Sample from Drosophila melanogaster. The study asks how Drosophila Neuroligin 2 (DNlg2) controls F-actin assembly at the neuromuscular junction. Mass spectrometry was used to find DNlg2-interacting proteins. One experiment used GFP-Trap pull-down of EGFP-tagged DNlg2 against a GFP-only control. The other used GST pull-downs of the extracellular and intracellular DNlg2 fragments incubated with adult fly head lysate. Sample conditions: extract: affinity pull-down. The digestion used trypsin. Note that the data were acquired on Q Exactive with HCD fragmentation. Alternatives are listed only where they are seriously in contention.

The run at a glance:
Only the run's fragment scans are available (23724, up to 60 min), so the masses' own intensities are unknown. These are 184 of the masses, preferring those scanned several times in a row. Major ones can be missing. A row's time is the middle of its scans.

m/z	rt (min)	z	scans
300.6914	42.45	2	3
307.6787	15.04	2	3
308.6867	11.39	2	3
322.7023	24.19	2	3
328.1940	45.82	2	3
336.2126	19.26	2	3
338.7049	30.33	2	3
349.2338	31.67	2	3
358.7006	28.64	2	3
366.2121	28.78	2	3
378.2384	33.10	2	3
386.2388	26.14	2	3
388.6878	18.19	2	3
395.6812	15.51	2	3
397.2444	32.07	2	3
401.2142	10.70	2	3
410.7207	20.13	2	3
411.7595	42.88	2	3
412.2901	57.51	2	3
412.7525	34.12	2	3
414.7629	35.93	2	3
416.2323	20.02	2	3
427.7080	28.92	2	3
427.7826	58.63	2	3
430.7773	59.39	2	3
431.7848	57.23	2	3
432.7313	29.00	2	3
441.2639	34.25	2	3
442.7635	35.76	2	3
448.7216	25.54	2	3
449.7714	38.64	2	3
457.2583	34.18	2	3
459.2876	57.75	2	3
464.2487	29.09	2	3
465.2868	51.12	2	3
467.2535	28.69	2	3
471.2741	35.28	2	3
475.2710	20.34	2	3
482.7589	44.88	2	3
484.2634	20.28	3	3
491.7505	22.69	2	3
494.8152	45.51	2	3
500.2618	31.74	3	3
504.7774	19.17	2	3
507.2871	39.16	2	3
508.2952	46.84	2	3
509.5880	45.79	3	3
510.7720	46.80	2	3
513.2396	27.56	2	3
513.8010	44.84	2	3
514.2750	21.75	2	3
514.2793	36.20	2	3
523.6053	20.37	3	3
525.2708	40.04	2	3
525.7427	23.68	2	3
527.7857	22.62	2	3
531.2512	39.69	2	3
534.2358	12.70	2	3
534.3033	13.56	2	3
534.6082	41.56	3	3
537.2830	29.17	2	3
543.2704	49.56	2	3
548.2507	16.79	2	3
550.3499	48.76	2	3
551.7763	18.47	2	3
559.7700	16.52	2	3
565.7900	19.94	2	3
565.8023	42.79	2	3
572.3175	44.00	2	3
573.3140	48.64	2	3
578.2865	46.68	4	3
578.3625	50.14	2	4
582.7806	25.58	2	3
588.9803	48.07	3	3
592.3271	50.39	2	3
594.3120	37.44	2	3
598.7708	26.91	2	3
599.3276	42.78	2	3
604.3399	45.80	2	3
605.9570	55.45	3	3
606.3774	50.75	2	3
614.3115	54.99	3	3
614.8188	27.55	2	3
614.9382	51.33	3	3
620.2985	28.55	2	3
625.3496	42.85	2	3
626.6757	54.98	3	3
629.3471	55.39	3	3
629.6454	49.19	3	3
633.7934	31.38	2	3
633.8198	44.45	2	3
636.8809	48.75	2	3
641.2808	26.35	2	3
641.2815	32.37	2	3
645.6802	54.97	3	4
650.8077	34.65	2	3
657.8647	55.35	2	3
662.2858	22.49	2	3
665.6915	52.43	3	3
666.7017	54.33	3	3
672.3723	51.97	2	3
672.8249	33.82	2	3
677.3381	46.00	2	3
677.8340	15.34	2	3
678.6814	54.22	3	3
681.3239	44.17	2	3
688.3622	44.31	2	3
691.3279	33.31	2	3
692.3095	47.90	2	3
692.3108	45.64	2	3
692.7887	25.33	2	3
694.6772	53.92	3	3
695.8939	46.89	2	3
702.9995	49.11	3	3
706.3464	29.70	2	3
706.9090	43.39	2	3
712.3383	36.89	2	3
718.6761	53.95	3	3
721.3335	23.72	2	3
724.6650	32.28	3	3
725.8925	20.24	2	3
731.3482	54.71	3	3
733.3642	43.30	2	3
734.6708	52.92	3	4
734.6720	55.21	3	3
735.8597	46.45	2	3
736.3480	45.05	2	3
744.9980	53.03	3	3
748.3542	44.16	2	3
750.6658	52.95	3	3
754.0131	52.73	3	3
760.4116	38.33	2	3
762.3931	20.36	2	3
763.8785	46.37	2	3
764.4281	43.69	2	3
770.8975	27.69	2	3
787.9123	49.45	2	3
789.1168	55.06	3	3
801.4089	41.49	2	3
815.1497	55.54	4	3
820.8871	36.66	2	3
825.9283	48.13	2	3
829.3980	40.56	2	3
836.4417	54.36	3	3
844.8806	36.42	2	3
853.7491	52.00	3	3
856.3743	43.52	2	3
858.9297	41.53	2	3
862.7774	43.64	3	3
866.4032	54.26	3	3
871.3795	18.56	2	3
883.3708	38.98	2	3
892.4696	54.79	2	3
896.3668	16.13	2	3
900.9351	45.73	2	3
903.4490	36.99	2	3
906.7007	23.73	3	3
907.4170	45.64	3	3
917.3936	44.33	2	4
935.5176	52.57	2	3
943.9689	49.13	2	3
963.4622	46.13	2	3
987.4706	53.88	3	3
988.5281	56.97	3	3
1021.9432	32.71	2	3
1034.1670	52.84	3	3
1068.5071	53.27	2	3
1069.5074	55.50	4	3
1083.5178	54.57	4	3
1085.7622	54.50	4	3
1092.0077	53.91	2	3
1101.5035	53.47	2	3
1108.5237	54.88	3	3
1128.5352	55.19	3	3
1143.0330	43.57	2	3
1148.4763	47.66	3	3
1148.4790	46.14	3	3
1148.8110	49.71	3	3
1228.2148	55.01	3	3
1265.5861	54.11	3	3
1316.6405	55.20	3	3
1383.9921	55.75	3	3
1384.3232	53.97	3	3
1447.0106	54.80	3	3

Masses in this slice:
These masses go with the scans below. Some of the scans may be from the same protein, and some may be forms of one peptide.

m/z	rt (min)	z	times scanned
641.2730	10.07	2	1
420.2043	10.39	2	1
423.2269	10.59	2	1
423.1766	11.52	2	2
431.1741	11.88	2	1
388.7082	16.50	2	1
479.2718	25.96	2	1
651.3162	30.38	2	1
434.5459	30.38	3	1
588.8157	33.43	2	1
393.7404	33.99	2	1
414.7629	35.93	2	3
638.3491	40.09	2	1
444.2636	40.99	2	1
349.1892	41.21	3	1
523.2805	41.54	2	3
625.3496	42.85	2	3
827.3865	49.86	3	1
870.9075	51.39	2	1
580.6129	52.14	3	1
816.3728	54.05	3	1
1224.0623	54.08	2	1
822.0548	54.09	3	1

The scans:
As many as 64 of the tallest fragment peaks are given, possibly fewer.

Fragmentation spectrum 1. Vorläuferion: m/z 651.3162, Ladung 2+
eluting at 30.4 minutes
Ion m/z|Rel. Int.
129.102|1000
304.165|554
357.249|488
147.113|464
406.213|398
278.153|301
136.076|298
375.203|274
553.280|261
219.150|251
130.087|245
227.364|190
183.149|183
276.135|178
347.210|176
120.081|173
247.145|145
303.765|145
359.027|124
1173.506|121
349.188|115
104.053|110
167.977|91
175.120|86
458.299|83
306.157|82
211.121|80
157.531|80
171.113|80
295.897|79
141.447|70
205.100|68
Peak annotations:
147.113,y1
357.249,y3
458.299,y4
1173.506,y10
129.102,y1-H2O
130.087,y1-NH3
104.053,imm M
136.076,imm Y
Likeliest peptide: KSMSSYC(cam)TPLK
ID confidence: 90%

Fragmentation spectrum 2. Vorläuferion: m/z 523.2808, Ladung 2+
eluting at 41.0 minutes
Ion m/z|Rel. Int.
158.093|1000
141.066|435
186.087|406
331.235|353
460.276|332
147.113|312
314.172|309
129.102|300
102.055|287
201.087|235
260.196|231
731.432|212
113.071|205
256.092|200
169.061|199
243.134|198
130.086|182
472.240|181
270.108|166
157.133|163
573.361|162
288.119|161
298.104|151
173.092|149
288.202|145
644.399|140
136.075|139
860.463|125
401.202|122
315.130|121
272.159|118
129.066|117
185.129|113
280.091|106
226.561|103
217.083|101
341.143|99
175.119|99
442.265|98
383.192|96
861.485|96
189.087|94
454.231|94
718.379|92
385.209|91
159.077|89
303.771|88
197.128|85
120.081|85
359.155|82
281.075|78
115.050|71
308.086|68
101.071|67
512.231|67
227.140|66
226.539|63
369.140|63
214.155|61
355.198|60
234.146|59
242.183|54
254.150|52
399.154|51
Peak annotations:
147.113,y1
260.196,y2
331.235,y3
460.276,y4
573.361,y5
644.399,y6
731.432,y7
860.463,y8
186.087,b2
315.130,b3
129.102,y1-H2O
130.086,y1-NH3
442.265,y4-H2O
169.061,b2-NH3
298.104,b3-NH3
158.093,a2
254.150,internal SAI-H2O
270.108,internal AES-H2O
272.159,internal SAI
288.119,internal AES
314.172,internal AIE
359.155,internal AESA
385.209,internal AIEA
401.202,internal ESAI
102.055,imm E
Likeliest peptide: NAESAIEALK
ID confidence: 99%

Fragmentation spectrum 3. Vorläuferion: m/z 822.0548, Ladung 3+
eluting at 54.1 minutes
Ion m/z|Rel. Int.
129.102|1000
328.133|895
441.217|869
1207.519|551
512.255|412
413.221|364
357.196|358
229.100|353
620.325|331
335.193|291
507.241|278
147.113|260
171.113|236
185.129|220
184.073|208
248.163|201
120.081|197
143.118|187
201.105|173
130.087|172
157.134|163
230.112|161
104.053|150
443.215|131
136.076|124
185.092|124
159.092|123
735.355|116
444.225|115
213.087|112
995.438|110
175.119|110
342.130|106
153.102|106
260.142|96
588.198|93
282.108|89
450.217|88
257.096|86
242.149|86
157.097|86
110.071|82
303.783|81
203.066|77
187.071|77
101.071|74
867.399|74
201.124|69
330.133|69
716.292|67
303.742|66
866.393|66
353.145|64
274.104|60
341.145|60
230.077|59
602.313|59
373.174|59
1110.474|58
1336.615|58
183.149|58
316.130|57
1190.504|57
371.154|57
Peak annotations:
147.113,y1
248.163,y2
335.193,y3
450.217,y4
507.241,y5
620.325,y6
735.355,y7
866.393,y8
995.438,y9
1110.474,y10
1207.519,y11
129.102,y1-H2O
130.087,y1-NH3
159.092,y3-H2O^2
602.313,y6-H2O
1190.504,y11-NH3
242.149,internal AVA
274.104,internal ADS
316.130,internal SPM
342.130,internal PDE
357.196,internal PMK
371.154,internal ADSP
373.174,internal VADS
444.225,internal SPMK
588.198,internal PDEMD
104.053,imm M
Likeliest peptide: C(cam)LALAVADSPMKPDEMDLGDSTK
ID confidence: 99%

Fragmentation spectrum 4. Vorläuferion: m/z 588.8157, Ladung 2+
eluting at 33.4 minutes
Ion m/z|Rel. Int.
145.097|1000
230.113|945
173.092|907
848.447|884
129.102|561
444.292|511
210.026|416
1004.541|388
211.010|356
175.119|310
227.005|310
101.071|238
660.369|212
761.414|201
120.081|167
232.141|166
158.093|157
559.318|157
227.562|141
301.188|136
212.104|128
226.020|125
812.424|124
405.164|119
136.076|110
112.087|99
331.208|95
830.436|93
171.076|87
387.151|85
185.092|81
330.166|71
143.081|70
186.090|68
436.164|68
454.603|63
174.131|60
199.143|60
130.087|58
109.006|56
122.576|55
Peak annotations:
175.119,y1
232.141,y2
331.208,y3
444.292,y4
559.318,y5
660.369,y6
761.414,y7
848.447,y8
1004.541,y10
173.092,b2
230.113,b3
158.093,y1-NH3
830.436,y8-H2O
212.104,b3-H2O
145.097,a2
330.166,internal TDL
405.164,internal STTD
112.087,imm R-NH3
Likeliest peptide: TAGVSTTDLVGR
ID confidence: 99%

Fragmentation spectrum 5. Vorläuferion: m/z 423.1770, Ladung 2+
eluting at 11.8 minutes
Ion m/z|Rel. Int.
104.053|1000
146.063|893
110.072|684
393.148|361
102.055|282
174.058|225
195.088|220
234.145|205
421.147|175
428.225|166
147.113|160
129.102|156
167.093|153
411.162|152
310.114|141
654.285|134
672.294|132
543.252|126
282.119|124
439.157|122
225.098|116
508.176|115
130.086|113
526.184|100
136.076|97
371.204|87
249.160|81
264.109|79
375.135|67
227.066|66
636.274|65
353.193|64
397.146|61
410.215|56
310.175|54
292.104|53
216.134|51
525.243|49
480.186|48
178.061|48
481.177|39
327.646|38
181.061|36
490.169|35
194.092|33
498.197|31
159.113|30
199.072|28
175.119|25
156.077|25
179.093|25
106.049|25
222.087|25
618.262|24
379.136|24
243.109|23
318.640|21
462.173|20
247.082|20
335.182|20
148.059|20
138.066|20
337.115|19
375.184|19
Peak annotations:
147.113,y1
234.145,y2
371.204,y3
428.225,y4
543.252,y5
672.294,y6
174.058,b1
129.102,y1-H2O
130.086,y1-NH3
216.134,y2-H2O
353.193,y3-H2O
410.215,y4-H2O
525.243,y5-H2O
654.285,y6-H2O
327.646,y6-H2O^2
146.063,a1
167.093,internal GH-CO
195.088,internal GH
225.098,internal HS
264.109,internal GHS-H2O
282.119,internal GHS
310.114,internal DGH
397.146,internal DGHS
439.157,internal EDGH
102.055,imm E
104.053,imm M
110.072,imm H
Likeliest peptide: (ac)-MEDGHSK
ID confidence: 99%

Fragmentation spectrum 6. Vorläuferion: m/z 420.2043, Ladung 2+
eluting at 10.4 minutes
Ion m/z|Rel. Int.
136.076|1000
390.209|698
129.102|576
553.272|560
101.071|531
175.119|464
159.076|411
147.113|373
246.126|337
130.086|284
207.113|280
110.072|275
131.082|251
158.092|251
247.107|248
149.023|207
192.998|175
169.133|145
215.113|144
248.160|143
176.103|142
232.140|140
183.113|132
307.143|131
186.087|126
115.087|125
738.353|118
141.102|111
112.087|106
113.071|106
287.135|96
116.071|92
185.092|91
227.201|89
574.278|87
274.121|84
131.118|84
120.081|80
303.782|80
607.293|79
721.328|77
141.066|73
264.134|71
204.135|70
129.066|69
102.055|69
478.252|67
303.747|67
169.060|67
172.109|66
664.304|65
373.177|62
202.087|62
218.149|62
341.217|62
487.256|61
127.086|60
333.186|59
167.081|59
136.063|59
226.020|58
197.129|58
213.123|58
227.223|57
Peak annotations:
175.119,y1
232.140,y2
333.186,y3
390.209,y4
553.272,y5
738.353,y7
159.076,b2
287.135,b3
158.092,y1-NH3
215.113,y2-NH3
664.304,y6-NH3
721.328,y7-NH3
141.066,b2-H2O
131.082,a2
186.087,internal GQ
101.071,imm Q
112.087,imm R-NH3
136.076,imm Y
Likeliest peptide: TGQYGTGR
ID confidence: 99%

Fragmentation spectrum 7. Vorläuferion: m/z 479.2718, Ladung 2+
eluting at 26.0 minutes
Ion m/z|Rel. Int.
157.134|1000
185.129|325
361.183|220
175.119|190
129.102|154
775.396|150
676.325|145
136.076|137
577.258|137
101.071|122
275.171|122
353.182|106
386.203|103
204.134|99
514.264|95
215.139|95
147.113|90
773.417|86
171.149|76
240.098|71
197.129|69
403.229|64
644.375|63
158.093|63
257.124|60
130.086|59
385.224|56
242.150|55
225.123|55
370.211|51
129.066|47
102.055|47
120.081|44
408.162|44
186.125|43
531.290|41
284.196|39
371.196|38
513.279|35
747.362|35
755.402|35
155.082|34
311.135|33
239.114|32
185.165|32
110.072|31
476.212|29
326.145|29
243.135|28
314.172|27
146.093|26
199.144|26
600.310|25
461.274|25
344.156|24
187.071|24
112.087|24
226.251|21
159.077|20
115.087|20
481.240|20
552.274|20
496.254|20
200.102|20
Peak annotations:
147.113,y1
204.134,y2
275.171,y3
403.229,y4
531.290,y5
644.375,y6
773.417,y7
185.129,b2
314.172,b3
129.102,y1-H2O
130.086,y1-NH3
186.125,y2-H2O
386.203,y4-NH3
514.264,y5-NH3
755.402,y7-H2O
157.134,a2
129.066,internal AG
200.102,internal QA
215.139,internal IE-CO
225.123,internal IE-H2O
242.150,internal LQ
243.135,internal IE
257.124,internal QQ
353.182,internal ELQ-H2O
370.211,internal LQQ
371.196,internal ELQ
101.071,imm Q
102.055,imm E
Likeliest peptide: AIELQQAGK
ID confidence: 99%
Apparently also in the isolation window: AIVVTDGER, 2+, precursor 480.26. Ions: y1 175.119, b3 284.196, y3 361.183, y4 476.212, y5 577.258, y6 676.325, y7 775.396

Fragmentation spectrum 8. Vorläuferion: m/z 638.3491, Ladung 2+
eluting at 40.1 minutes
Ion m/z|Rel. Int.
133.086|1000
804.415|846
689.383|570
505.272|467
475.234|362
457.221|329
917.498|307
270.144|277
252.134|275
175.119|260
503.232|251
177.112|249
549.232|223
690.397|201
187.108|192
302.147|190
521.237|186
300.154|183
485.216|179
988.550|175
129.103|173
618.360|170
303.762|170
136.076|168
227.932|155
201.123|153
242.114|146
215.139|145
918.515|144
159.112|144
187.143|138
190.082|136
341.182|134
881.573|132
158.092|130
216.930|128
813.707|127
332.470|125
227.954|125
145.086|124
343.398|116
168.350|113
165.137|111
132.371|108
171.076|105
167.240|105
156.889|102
Peak annotations:
175.119,y1
505.272,y5
618.360,y6
689.383,y7
804.415,y8
917.498,y9
988.550,y10
187.108,b2
158.092,y1-NH3
302.147,y3-NH3
270.144,b3-H2O
341.182,b4-H2O
159.112,a2
300.154,internal AID
Likeliest peptide: VSTAIDAISVSGR
ID confidence: 99%

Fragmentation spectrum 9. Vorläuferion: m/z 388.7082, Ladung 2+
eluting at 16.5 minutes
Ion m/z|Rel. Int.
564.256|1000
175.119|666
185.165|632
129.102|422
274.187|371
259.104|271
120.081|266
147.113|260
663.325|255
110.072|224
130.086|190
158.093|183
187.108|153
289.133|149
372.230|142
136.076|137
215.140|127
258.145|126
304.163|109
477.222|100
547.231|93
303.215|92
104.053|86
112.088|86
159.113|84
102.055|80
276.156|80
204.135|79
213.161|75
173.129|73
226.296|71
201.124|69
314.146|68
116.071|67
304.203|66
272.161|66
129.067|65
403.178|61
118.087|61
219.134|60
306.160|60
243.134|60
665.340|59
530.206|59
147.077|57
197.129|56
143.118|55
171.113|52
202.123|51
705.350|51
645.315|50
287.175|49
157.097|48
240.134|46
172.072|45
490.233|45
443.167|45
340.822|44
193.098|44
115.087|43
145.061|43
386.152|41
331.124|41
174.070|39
Peak annotations:
175.119,y1
306.160,y2
477.222,y4
564.256,y5
663.325,y6
213.161,b2
158.093,y1-NH3
289.133,y2-NH3
403.178,y3-NH3
547.231,y5-NH3
645.315,y6-H2O
185.165,a2
145.061,internal SG
159.113,internal VS-CO
172.072,internal GN
187.108,internal VS
259.104,internal SGN
104.053,imm M
112.088,imm R-NH3
Likeliest peptide: IVSGNMR
ID confidence: 98%

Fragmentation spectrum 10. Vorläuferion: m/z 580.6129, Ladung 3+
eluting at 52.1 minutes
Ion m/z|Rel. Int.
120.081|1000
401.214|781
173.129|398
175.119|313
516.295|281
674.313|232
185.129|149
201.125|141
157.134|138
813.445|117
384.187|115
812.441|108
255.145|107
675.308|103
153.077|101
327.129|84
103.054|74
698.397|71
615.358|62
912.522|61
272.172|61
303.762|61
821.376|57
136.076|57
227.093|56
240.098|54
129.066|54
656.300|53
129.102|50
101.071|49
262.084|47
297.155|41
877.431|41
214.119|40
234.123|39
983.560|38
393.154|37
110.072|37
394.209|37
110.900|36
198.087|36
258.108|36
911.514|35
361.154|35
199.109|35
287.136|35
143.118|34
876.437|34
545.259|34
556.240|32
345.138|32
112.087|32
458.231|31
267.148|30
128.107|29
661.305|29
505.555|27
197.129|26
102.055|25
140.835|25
Peak annotations:
175.119,y1
401.214,y3
674.313,y6
821.376,y7
201.125,b2
458.231,b4
545.259,b5
287.136,y2-NH3
384.187,y3-NH3
656.300,y6-H2O
173.129,a2
240.098,internal EQ-H2O
258.108,internal EQ
101.071,imm Q
102.055,imm E
112.087,imm R-NH3
120.081,imm F
Likeliest peptide: TVEQSLNFFGTDPER
ID confidence: 99%

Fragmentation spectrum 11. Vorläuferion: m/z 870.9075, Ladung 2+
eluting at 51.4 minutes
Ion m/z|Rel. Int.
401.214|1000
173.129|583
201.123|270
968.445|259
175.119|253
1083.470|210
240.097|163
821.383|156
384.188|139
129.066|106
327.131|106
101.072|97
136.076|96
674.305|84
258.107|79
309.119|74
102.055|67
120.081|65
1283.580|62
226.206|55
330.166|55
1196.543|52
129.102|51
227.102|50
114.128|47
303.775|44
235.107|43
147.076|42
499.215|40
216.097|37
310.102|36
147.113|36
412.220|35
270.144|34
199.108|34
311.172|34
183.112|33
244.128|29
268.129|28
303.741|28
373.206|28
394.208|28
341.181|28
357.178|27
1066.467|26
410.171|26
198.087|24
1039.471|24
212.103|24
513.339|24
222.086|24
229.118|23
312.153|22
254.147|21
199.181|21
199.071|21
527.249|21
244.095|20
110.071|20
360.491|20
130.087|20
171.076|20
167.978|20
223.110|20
Compared with scan 10, this peptide measures about 0.98 Da heavier. Shared peaks include scan 10's b2, y1, y3, y6 and y7.
Peak annotations:
175.119,y1
401.214,y3
674.305,y6
821.383,y7
968.445,y8
1083.470,y9
1196.543,y10
1283.580,y11
201.123,b2
330.166,b3
384.188,y3-NH3
499.215,y4-NH3
183.112,b2-H2O
312.153,b3-H2O
527.249,b5-H2O
173.129,a2
198.087,internal QS-H2O
199.108,internal PE-CO
216.097,internal QS
227.102,internal PE
229.118,internal VE
240.097,internal EQ-H2O
258.107,internal EQ
357.178,internal VEQ
410.171,internal N(deam)FF
101.072,imm Q
102.055,imm E
120.081,imm F
Likeliest peptide: TVEQSLN(deam)FFGTDPER
ID confidence: 99%

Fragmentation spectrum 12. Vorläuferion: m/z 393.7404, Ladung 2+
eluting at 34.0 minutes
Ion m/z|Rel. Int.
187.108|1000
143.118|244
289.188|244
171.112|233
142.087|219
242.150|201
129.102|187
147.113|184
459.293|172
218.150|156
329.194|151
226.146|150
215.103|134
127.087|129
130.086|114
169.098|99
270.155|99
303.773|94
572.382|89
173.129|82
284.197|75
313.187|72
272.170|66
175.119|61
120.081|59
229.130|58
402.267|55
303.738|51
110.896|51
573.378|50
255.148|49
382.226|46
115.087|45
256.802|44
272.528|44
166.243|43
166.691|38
Peak annotations:
147.113,y1
218.150,y2
289.188,y3
459.293,y5
572.382,y6
215.103,b2
129.102,y1-H2O
130.086,y1-NH3
187.108,a2
143.118,internal IG-CO
171.112,internal IG
242.150,internal GIA
284.197,internal IGI
313.187,internal GIAA
Likeliest peptide: DVIGIAAK
ID confidence: 99%

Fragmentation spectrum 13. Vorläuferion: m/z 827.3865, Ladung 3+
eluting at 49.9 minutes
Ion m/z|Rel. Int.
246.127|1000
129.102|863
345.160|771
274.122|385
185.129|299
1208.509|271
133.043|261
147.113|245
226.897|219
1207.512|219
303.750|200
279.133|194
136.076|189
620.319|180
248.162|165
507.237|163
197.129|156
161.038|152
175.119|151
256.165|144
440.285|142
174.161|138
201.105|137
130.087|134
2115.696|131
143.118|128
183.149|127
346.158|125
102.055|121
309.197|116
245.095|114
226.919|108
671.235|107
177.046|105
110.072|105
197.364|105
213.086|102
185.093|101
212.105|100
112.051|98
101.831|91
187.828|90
Relative to scan 3, this peptide measures about 16.00 Da heavier. The peaks in common include that scan's y1, y2, y5, y6 and y11.
Peak annotations:
147.113,y1
248.162,y2
507.237,y5
620.319,y6
1207.512,y11
274.122,b2
345.160,b3
129.102,y1-H2O
130.087,y1-NH3
133.043,a1
246.127,a2
185.093,internal SP
185.129,internal LA
213.086,internal PD
245.095,internal PM(ox)
256.165,internal ALA
102.055,imm E
1208.509,y11 13C
Likeliest peptide: C(cam)LALAVADSPM(ox)KPDEMDLGDSTK
ID confidence: 85%
Runners-up: none of these, 15%

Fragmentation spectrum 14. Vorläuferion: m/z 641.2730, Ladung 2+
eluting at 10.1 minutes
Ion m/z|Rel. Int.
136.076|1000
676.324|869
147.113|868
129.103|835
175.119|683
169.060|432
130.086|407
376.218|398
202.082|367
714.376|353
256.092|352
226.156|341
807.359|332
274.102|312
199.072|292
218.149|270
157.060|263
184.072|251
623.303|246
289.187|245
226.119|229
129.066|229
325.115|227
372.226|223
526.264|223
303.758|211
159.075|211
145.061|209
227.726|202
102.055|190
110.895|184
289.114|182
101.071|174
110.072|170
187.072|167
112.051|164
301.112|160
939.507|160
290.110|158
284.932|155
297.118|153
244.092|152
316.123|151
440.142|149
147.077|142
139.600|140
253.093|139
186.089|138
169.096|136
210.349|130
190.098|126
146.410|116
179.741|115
Peak annotations:
147.113,y1
218.149,y2
289.187,y3
376.218,y4
676.324,y7
807.359,y8
187.072,b2
274.102,b3
129.103,y1-H2O
130.086,y1-NH3
169.060,b2-H2O
256.092,b3-H2O
102.055,a1
159.075,a2
289.114,internal SSN
301.112,internal GQD
101.071,imm Q
Likeliest peptide: EGSSNMGQDSAAK
ID confidence: 99%

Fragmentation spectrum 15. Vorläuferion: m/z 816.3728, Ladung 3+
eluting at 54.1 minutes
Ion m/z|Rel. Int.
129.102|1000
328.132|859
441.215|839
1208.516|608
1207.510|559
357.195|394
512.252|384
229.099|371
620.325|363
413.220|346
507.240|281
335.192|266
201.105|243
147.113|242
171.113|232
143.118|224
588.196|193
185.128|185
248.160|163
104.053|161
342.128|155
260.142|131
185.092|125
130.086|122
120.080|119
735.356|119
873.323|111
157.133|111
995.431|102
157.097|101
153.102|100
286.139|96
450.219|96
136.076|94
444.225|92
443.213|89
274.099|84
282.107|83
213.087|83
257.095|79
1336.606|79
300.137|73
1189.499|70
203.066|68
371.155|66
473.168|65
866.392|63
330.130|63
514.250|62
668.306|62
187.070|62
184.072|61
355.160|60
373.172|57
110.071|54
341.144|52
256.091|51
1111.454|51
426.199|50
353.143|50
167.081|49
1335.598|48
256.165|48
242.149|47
Against scan 3, this peptide measures about 17.05 Da lighter. Recurring here: scan 3's y3, y4, y5, y6, y7, y8, y9 and y11.
Peak annotations:
147.113,y1
248.160,y2
335.192,y3
450.219,y4
507.240,y5
620.325,y6
735.356,y7
866.392,y8
995.431,y9
1207.510,y11
1335.598,y12
668.306,y12^2
257.095,b2
328.132,b3
441.215,b4
512.252,b5
129.102,y1-H2O
130.086,y1-NH3
1189.499,y11-H2O
229.099,a2
300.137,a3
413.220,a4
143.118,internal AV-CO
157.097,internal SP-CO
157.133,internal LA-CO
167.081,internal SP-H2O
171.113,internal AV
185.092,internal SP
185.128,internal LA
187.070,internal AD
203.066,internal DS
213.087,internal PD
242.149,internal AVA
256.165,internal ALA
260.142,internal MK
286.139,internal VAD
342.128,internal PDE
357.195,internal PMK
371.155,internal ADSP
373.172,internal VADS
444.225,internal SPMK
473.168,internal PDEM
588.196,internal PDEMD
104.053,imm M
1208.516,y11 13C
Likeliest peptide: C(pyrocam)LALAVADSPMKPDEMDLGDSTK
ID confidence: 75%
Runners-up: none of these, 25%

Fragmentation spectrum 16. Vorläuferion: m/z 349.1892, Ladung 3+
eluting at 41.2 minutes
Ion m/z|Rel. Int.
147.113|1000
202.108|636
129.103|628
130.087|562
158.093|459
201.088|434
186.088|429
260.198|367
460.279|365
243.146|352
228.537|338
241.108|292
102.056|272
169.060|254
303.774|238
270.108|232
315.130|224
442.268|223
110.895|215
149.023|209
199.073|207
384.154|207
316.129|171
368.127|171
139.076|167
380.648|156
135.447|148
The same neutral mass as scan 2, at another charge and at about the same time. The peaks in common include scan 2's b2, b3, y1, y2 and y4.
Peak annotations:
147.113,y1
260.198,y2
460.279,y4
186.088,b2
315.130,b3
129.103,y1-H2O
130.087,y1-NH3
442.268,y4-H2O
169.060,b2-NH3
384.154,b4-H2O
158.093,a2
201.088,internal AE
102.056,imm E
Likeliest peptide: NAESAIEALK
ID confidence: 99%

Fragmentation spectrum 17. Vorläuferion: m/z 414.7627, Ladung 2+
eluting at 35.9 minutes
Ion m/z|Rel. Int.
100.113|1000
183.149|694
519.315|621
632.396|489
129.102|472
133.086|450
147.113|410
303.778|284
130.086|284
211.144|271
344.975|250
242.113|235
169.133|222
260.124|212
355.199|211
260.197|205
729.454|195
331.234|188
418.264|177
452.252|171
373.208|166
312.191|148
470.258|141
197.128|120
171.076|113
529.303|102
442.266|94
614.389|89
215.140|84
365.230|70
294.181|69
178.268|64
Peak annotations:
147.113,y1
260.197,y2
331.234,y3
418.264,y4
519.315,y5
632.396,y6
729.454,y7
365.230,y7^2
197.128,b2
129.102,y1-H2O
130.086,y1-NH3
614.389,y6-H2O
169.133,a2
242.113,internal TSA-H2O
260.124,internal TSA
294.181,internal PLT-H2O
312.191,internal PLT
373.208,internal LTSA
470.258,internal PLTSA
Likeliest peptide: VPLTSALK
ID confidence: 99%

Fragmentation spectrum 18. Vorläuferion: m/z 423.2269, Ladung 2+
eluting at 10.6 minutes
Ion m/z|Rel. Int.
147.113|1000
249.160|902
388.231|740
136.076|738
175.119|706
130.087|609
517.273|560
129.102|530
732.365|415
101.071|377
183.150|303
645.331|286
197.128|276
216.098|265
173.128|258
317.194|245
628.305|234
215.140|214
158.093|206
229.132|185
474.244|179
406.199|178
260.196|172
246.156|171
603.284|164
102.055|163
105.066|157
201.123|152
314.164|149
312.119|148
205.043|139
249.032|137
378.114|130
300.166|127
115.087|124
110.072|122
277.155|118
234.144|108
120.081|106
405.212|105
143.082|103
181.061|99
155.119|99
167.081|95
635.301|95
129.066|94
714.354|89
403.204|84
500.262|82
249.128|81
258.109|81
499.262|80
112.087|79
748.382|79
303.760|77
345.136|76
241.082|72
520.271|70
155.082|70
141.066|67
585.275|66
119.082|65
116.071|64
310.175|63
Peak annotations:
175.119,y1
246.156,y2
317.194,y3
388.231,y4
517.273,y5
645.331,y6
732.365,y7
201.123,b2
158.093,y1-NH3
229.132,y2-NH3
300.166,y3-NH3
499.262,y5-H2O
628.305,y6-NH3
314.164,y6-H2O^2
714.354,y7-H2O
173.128,a2
101.071,imm Q
102.055,imm E
112.087,imm R-NH3
Likeliest peptide: LSQEAAAR
ID confidence: 99%

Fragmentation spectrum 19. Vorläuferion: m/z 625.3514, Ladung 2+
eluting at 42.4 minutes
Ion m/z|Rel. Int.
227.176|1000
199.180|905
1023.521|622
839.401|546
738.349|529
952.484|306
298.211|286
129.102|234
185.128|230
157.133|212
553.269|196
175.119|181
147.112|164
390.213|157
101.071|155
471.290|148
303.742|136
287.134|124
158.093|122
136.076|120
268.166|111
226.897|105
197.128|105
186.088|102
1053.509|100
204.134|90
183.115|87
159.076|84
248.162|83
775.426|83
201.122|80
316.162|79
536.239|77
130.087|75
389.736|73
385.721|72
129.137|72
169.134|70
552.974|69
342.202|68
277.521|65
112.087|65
Relative to scan 6, the neutral mass is about 410.29 Da heavier. Shared peaks include scan 6's y1, y4, y5 and y7.
Peak annotations:
175.119,y1
390.213,y4
553.269,y5
738.349,y7
839.401,y8
952.484,y9
1023.521,y10
227.176,b2
298.211,b3
158.093,y1-NH3
316.162,y3-NH3
536.239,y5-NH3
199.180,a2
157.133,internal LA-CO
159.076,internal TG
185.128,internal LA
186.088,internal GQ
287.134,internal TGQ
101.071,imm Q
112.087,imm R-NH3
136.076,imm Y
Likeliest peptide: ILALTGQYGTGR
ID confidence: 99%

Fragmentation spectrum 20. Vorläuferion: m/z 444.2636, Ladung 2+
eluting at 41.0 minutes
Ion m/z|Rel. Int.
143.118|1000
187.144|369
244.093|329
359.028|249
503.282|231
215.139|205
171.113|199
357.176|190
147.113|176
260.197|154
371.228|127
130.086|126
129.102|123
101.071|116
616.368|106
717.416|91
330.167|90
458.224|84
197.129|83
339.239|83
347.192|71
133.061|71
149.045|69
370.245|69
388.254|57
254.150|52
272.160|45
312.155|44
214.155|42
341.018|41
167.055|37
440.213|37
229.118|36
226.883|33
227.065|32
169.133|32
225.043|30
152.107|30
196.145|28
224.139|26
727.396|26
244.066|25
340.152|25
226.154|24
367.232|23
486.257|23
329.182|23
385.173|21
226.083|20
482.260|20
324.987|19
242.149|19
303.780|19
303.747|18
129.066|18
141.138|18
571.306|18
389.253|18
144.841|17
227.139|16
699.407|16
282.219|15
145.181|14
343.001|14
Peak annotations:
147.113,y1
260.197,y2
388.254,y3
503.282,y4
616.368,y5
717.416,y6
171.113,b2
272.160,b3
129.102,y1-H2O
130.086,y1-NH3
370.245,y3-H2O
371.228,y3-NH3
486.257,y4-NH3
699.407,y6-H2O
254.150,b3-H2O
367.232,b4-H2O
482.260,b5-H2O
143.118,a2
187.144,internal LT-CO
197.129,internal LT-H2O
214.155,internal QI-CO
215.139,internal LT
229.118,internal LD
242.149,internal QI
244.093,internal DQ
312.155,internal TLD-H2O
330.167,internal TLD
357.176,internal LDQ
458.224,internal TLDQ
101.071,imm Q
Likeliest peptide: GLTLDQIK
ID confidence: 99%

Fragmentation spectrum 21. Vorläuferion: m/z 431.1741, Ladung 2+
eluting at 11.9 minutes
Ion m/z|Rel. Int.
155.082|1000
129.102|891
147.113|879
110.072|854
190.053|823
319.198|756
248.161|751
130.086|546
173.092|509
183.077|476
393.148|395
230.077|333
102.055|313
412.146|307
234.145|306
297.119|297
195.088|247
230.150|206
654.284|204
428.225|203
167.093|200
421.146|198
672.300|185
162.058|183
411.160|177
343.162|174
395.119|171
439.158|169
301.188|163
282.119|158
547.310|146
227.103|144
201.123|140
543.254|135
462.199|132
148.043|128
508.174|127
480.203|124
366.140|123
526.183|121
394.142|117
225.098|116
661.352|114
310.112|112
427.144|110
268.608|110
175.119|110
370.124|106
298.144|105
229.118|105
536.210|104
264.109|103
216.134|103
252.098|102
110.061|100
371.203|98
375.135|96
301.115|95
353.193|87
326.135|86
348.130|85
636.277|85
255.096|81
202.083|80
Compared with scan 5, the neutral mass is about 15.99 Da heavier. The peaks in common include that scan's y1, y2, y3, y4, y5 and y6. Moved by the same mass: scan 5's b1 to 190.053.
Peak annotations:
147.113,y1
234.145,y2
371.203,y3
428.225,y4
543.254,y5
672.300,y6
190.053,b1
129.102,y1-H2O
130.086,y1-NH3
216.134,y2-H2O
353.193,y3-H2O
654.284,y6-H2O
255.096,b2-CH4SO
370.124,b3-CH4SO
427.144,b4-CH4SO
162.058,a1
264.109,internal GHS-H2O
282.119,internal GHS
310.112,internal DGH
439.158,internal EDGH
102.055,imm E
110.072,imm H
Likeliest peptide: (ac)-M(ox)EDGHSK
ID confidence: 99%

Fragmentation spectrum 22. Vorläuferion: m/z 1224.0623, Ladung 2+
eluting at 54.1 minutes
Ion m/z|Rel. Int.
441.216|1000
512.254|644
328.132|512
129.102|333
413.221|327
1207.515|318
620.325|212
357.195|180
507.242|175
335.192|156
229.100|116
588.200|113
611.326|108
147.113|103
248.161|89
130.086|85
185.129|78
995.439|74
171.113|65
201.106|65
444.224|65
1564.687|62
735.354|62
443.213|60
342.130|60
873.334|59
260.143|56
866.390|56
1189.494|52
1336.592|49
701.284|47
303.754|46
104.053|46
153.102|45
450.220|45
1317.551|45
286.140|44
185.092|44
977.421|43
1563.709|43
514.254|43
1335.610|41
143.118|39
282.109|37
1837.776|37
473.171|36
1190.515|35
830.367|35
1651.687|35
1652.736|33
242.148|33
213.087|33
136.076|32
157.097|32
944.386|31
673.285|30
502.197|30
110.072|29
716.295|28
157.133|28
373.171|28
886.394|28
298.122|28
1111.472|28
Compared with scan 3, the neutral mass is about 17.03 Da lighter. The peaks in common include scan 3's y3, y4, y5, y6, y7, y8, y9 and y11.
Peak annotations:
147.113,y1
248.161,y2
335.192,y3
450.220,y4
507.242,y5
620.325,y6
735.354,y7
866.390,y8
995.439,y9
1207.515,y11
1335.610,y12
1563.709,y14
328.132,b3
441.216,b4
512.254,b5
611.326,b6
129.102,y1-H2O
130.086,y1-NH3
977.421,y9-H2O
1189.494,y11-H2O
229.100,a2
413.221,a4
143.118,internal AV-CO
157.097,internal SP-CO
157.133,internal LA-CO
171.113,internal AV
185.092,internal SP
185.129,internal LA
213.087,internal PD
242.148,internal AVA
260.143,internal MK
286.140,internal VAD
342.130,internal PDE
357.195,internal PMK
373.171,internal VADS
444.224,internal SPMK
473.171,internal PDEM
588.200,internal PDEMD
701.284,internal PDEMDL
104.053,imm M
Likeliest peptide: C(pyrocam)LALAVADSPMKPDEMDLGDSTK
ID confidence: 70%
Runners-up: none of these, 30%

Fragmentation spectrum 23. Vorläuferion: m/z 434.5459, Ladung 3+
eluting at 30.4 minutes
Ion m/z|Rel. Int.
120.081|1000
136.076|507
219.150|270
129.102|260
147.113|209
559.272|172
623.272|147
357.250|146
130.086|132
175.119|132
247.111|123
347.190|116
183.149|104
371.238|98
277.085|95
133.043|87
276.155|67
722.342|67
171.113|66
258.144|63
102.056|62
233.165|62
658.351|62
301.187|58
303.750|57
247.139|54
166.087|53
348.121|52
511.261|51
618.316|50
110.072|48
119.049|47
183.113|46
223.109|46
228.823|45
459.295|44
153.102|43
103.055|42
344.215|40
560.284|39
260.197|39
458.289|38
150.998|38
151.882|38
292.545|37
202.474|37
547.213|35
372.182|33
Peak annotations:
147.113,y1
260.197,y2
357.250,y3
129.102,y1-H2O
130.086,y1-NH3
133.043,imm C(cam)
136.076,imm Y
Likeliest peptide: KSMSSYC(cam)TPLK
ID confidence: 99%

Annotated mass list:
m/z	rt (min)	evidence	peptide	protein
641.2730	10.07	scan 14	EGSSNMGQDSAAK	Pect
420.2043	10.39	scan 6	TGQYGTGR	SERCA
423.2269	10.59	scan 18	LSQEAAAR	prom
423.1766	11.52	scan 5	(ac)-MEDGHSK	SERCA
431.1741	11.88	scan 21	(ac)-M(ox)EDGHSK	SERCA
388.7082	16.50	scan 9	IVSGNMR	Ugp
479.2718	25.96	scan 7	AIELQQAGK	Pgm2a
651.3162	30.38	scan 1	KSMSSYC(cam)TPLK	SERCA
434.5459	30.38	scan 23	KSMSSYC(cam)TPLK	SERCA
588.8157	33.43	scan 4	TAGVSTTDLVGR	Pect
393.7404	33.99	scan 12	DVIGIAAK	MIP06114p (C1C3H7)
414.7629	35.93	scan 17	VPLTSALK	SERCA
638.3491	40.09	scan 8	VSTAIDAISVSGR	prom
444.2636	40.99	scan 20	GLTLDQIK	SERCA
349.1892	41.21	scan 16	NAESAIEALK	SERCA
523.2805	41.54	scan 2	NAESAIEALK	SERCA
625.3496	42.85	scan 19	ILALTGQYGTGR	SERCA
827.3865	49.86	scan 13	C(cam)LALAVADSPM(ox)KPDEMDLGDSTK	SERCA
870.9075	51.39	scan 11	TVEQSLN(deam)FFGTDPER	SERCA
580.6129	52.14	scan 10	TVEQSLNFFGTDPER	SERCA
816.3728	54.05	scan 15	C(pyrocam)LALAVADSPMKPDEMDLGDSTK (uncertain)	SERCA, if the peptide is right
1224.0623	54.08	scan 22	C(pyrocam)LALAVADSPMKPDEMDLGDSTK (uncertain)	SERCA, if the peptide is right
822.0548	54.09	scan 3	C(cam)LALAVADSPMKPDEMDLGDSTK	SERCA

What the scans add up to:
- Scans 1, 2, 3, 5, 6, 10, 11, 13, 16, 17, 19, 20, 21 and 23: 9 peptides of Calcium-transporting ATPase sarcoplasmic/endoplasmic reticulum type (SERCA, P22700). These scans cover residues 1-30, 111-120, 492-502, 535-542, 545-556 and 561-583 of its 1020 residues. Scans 15 and 22 may belong here too.
- Scans 4 and 14: 2 peptides of ethanolamine-phosphate cytidylyltransferase (Pect, Q8IP80). These scans cover residues 139-150 and 171-183 of its 381 residues.
- Scans 8 and 18: 2 peptides of Prominin, isoform D (prom, B7YZQ3). These scans cover residues 309-316 and 618-630 of its 1235 residues.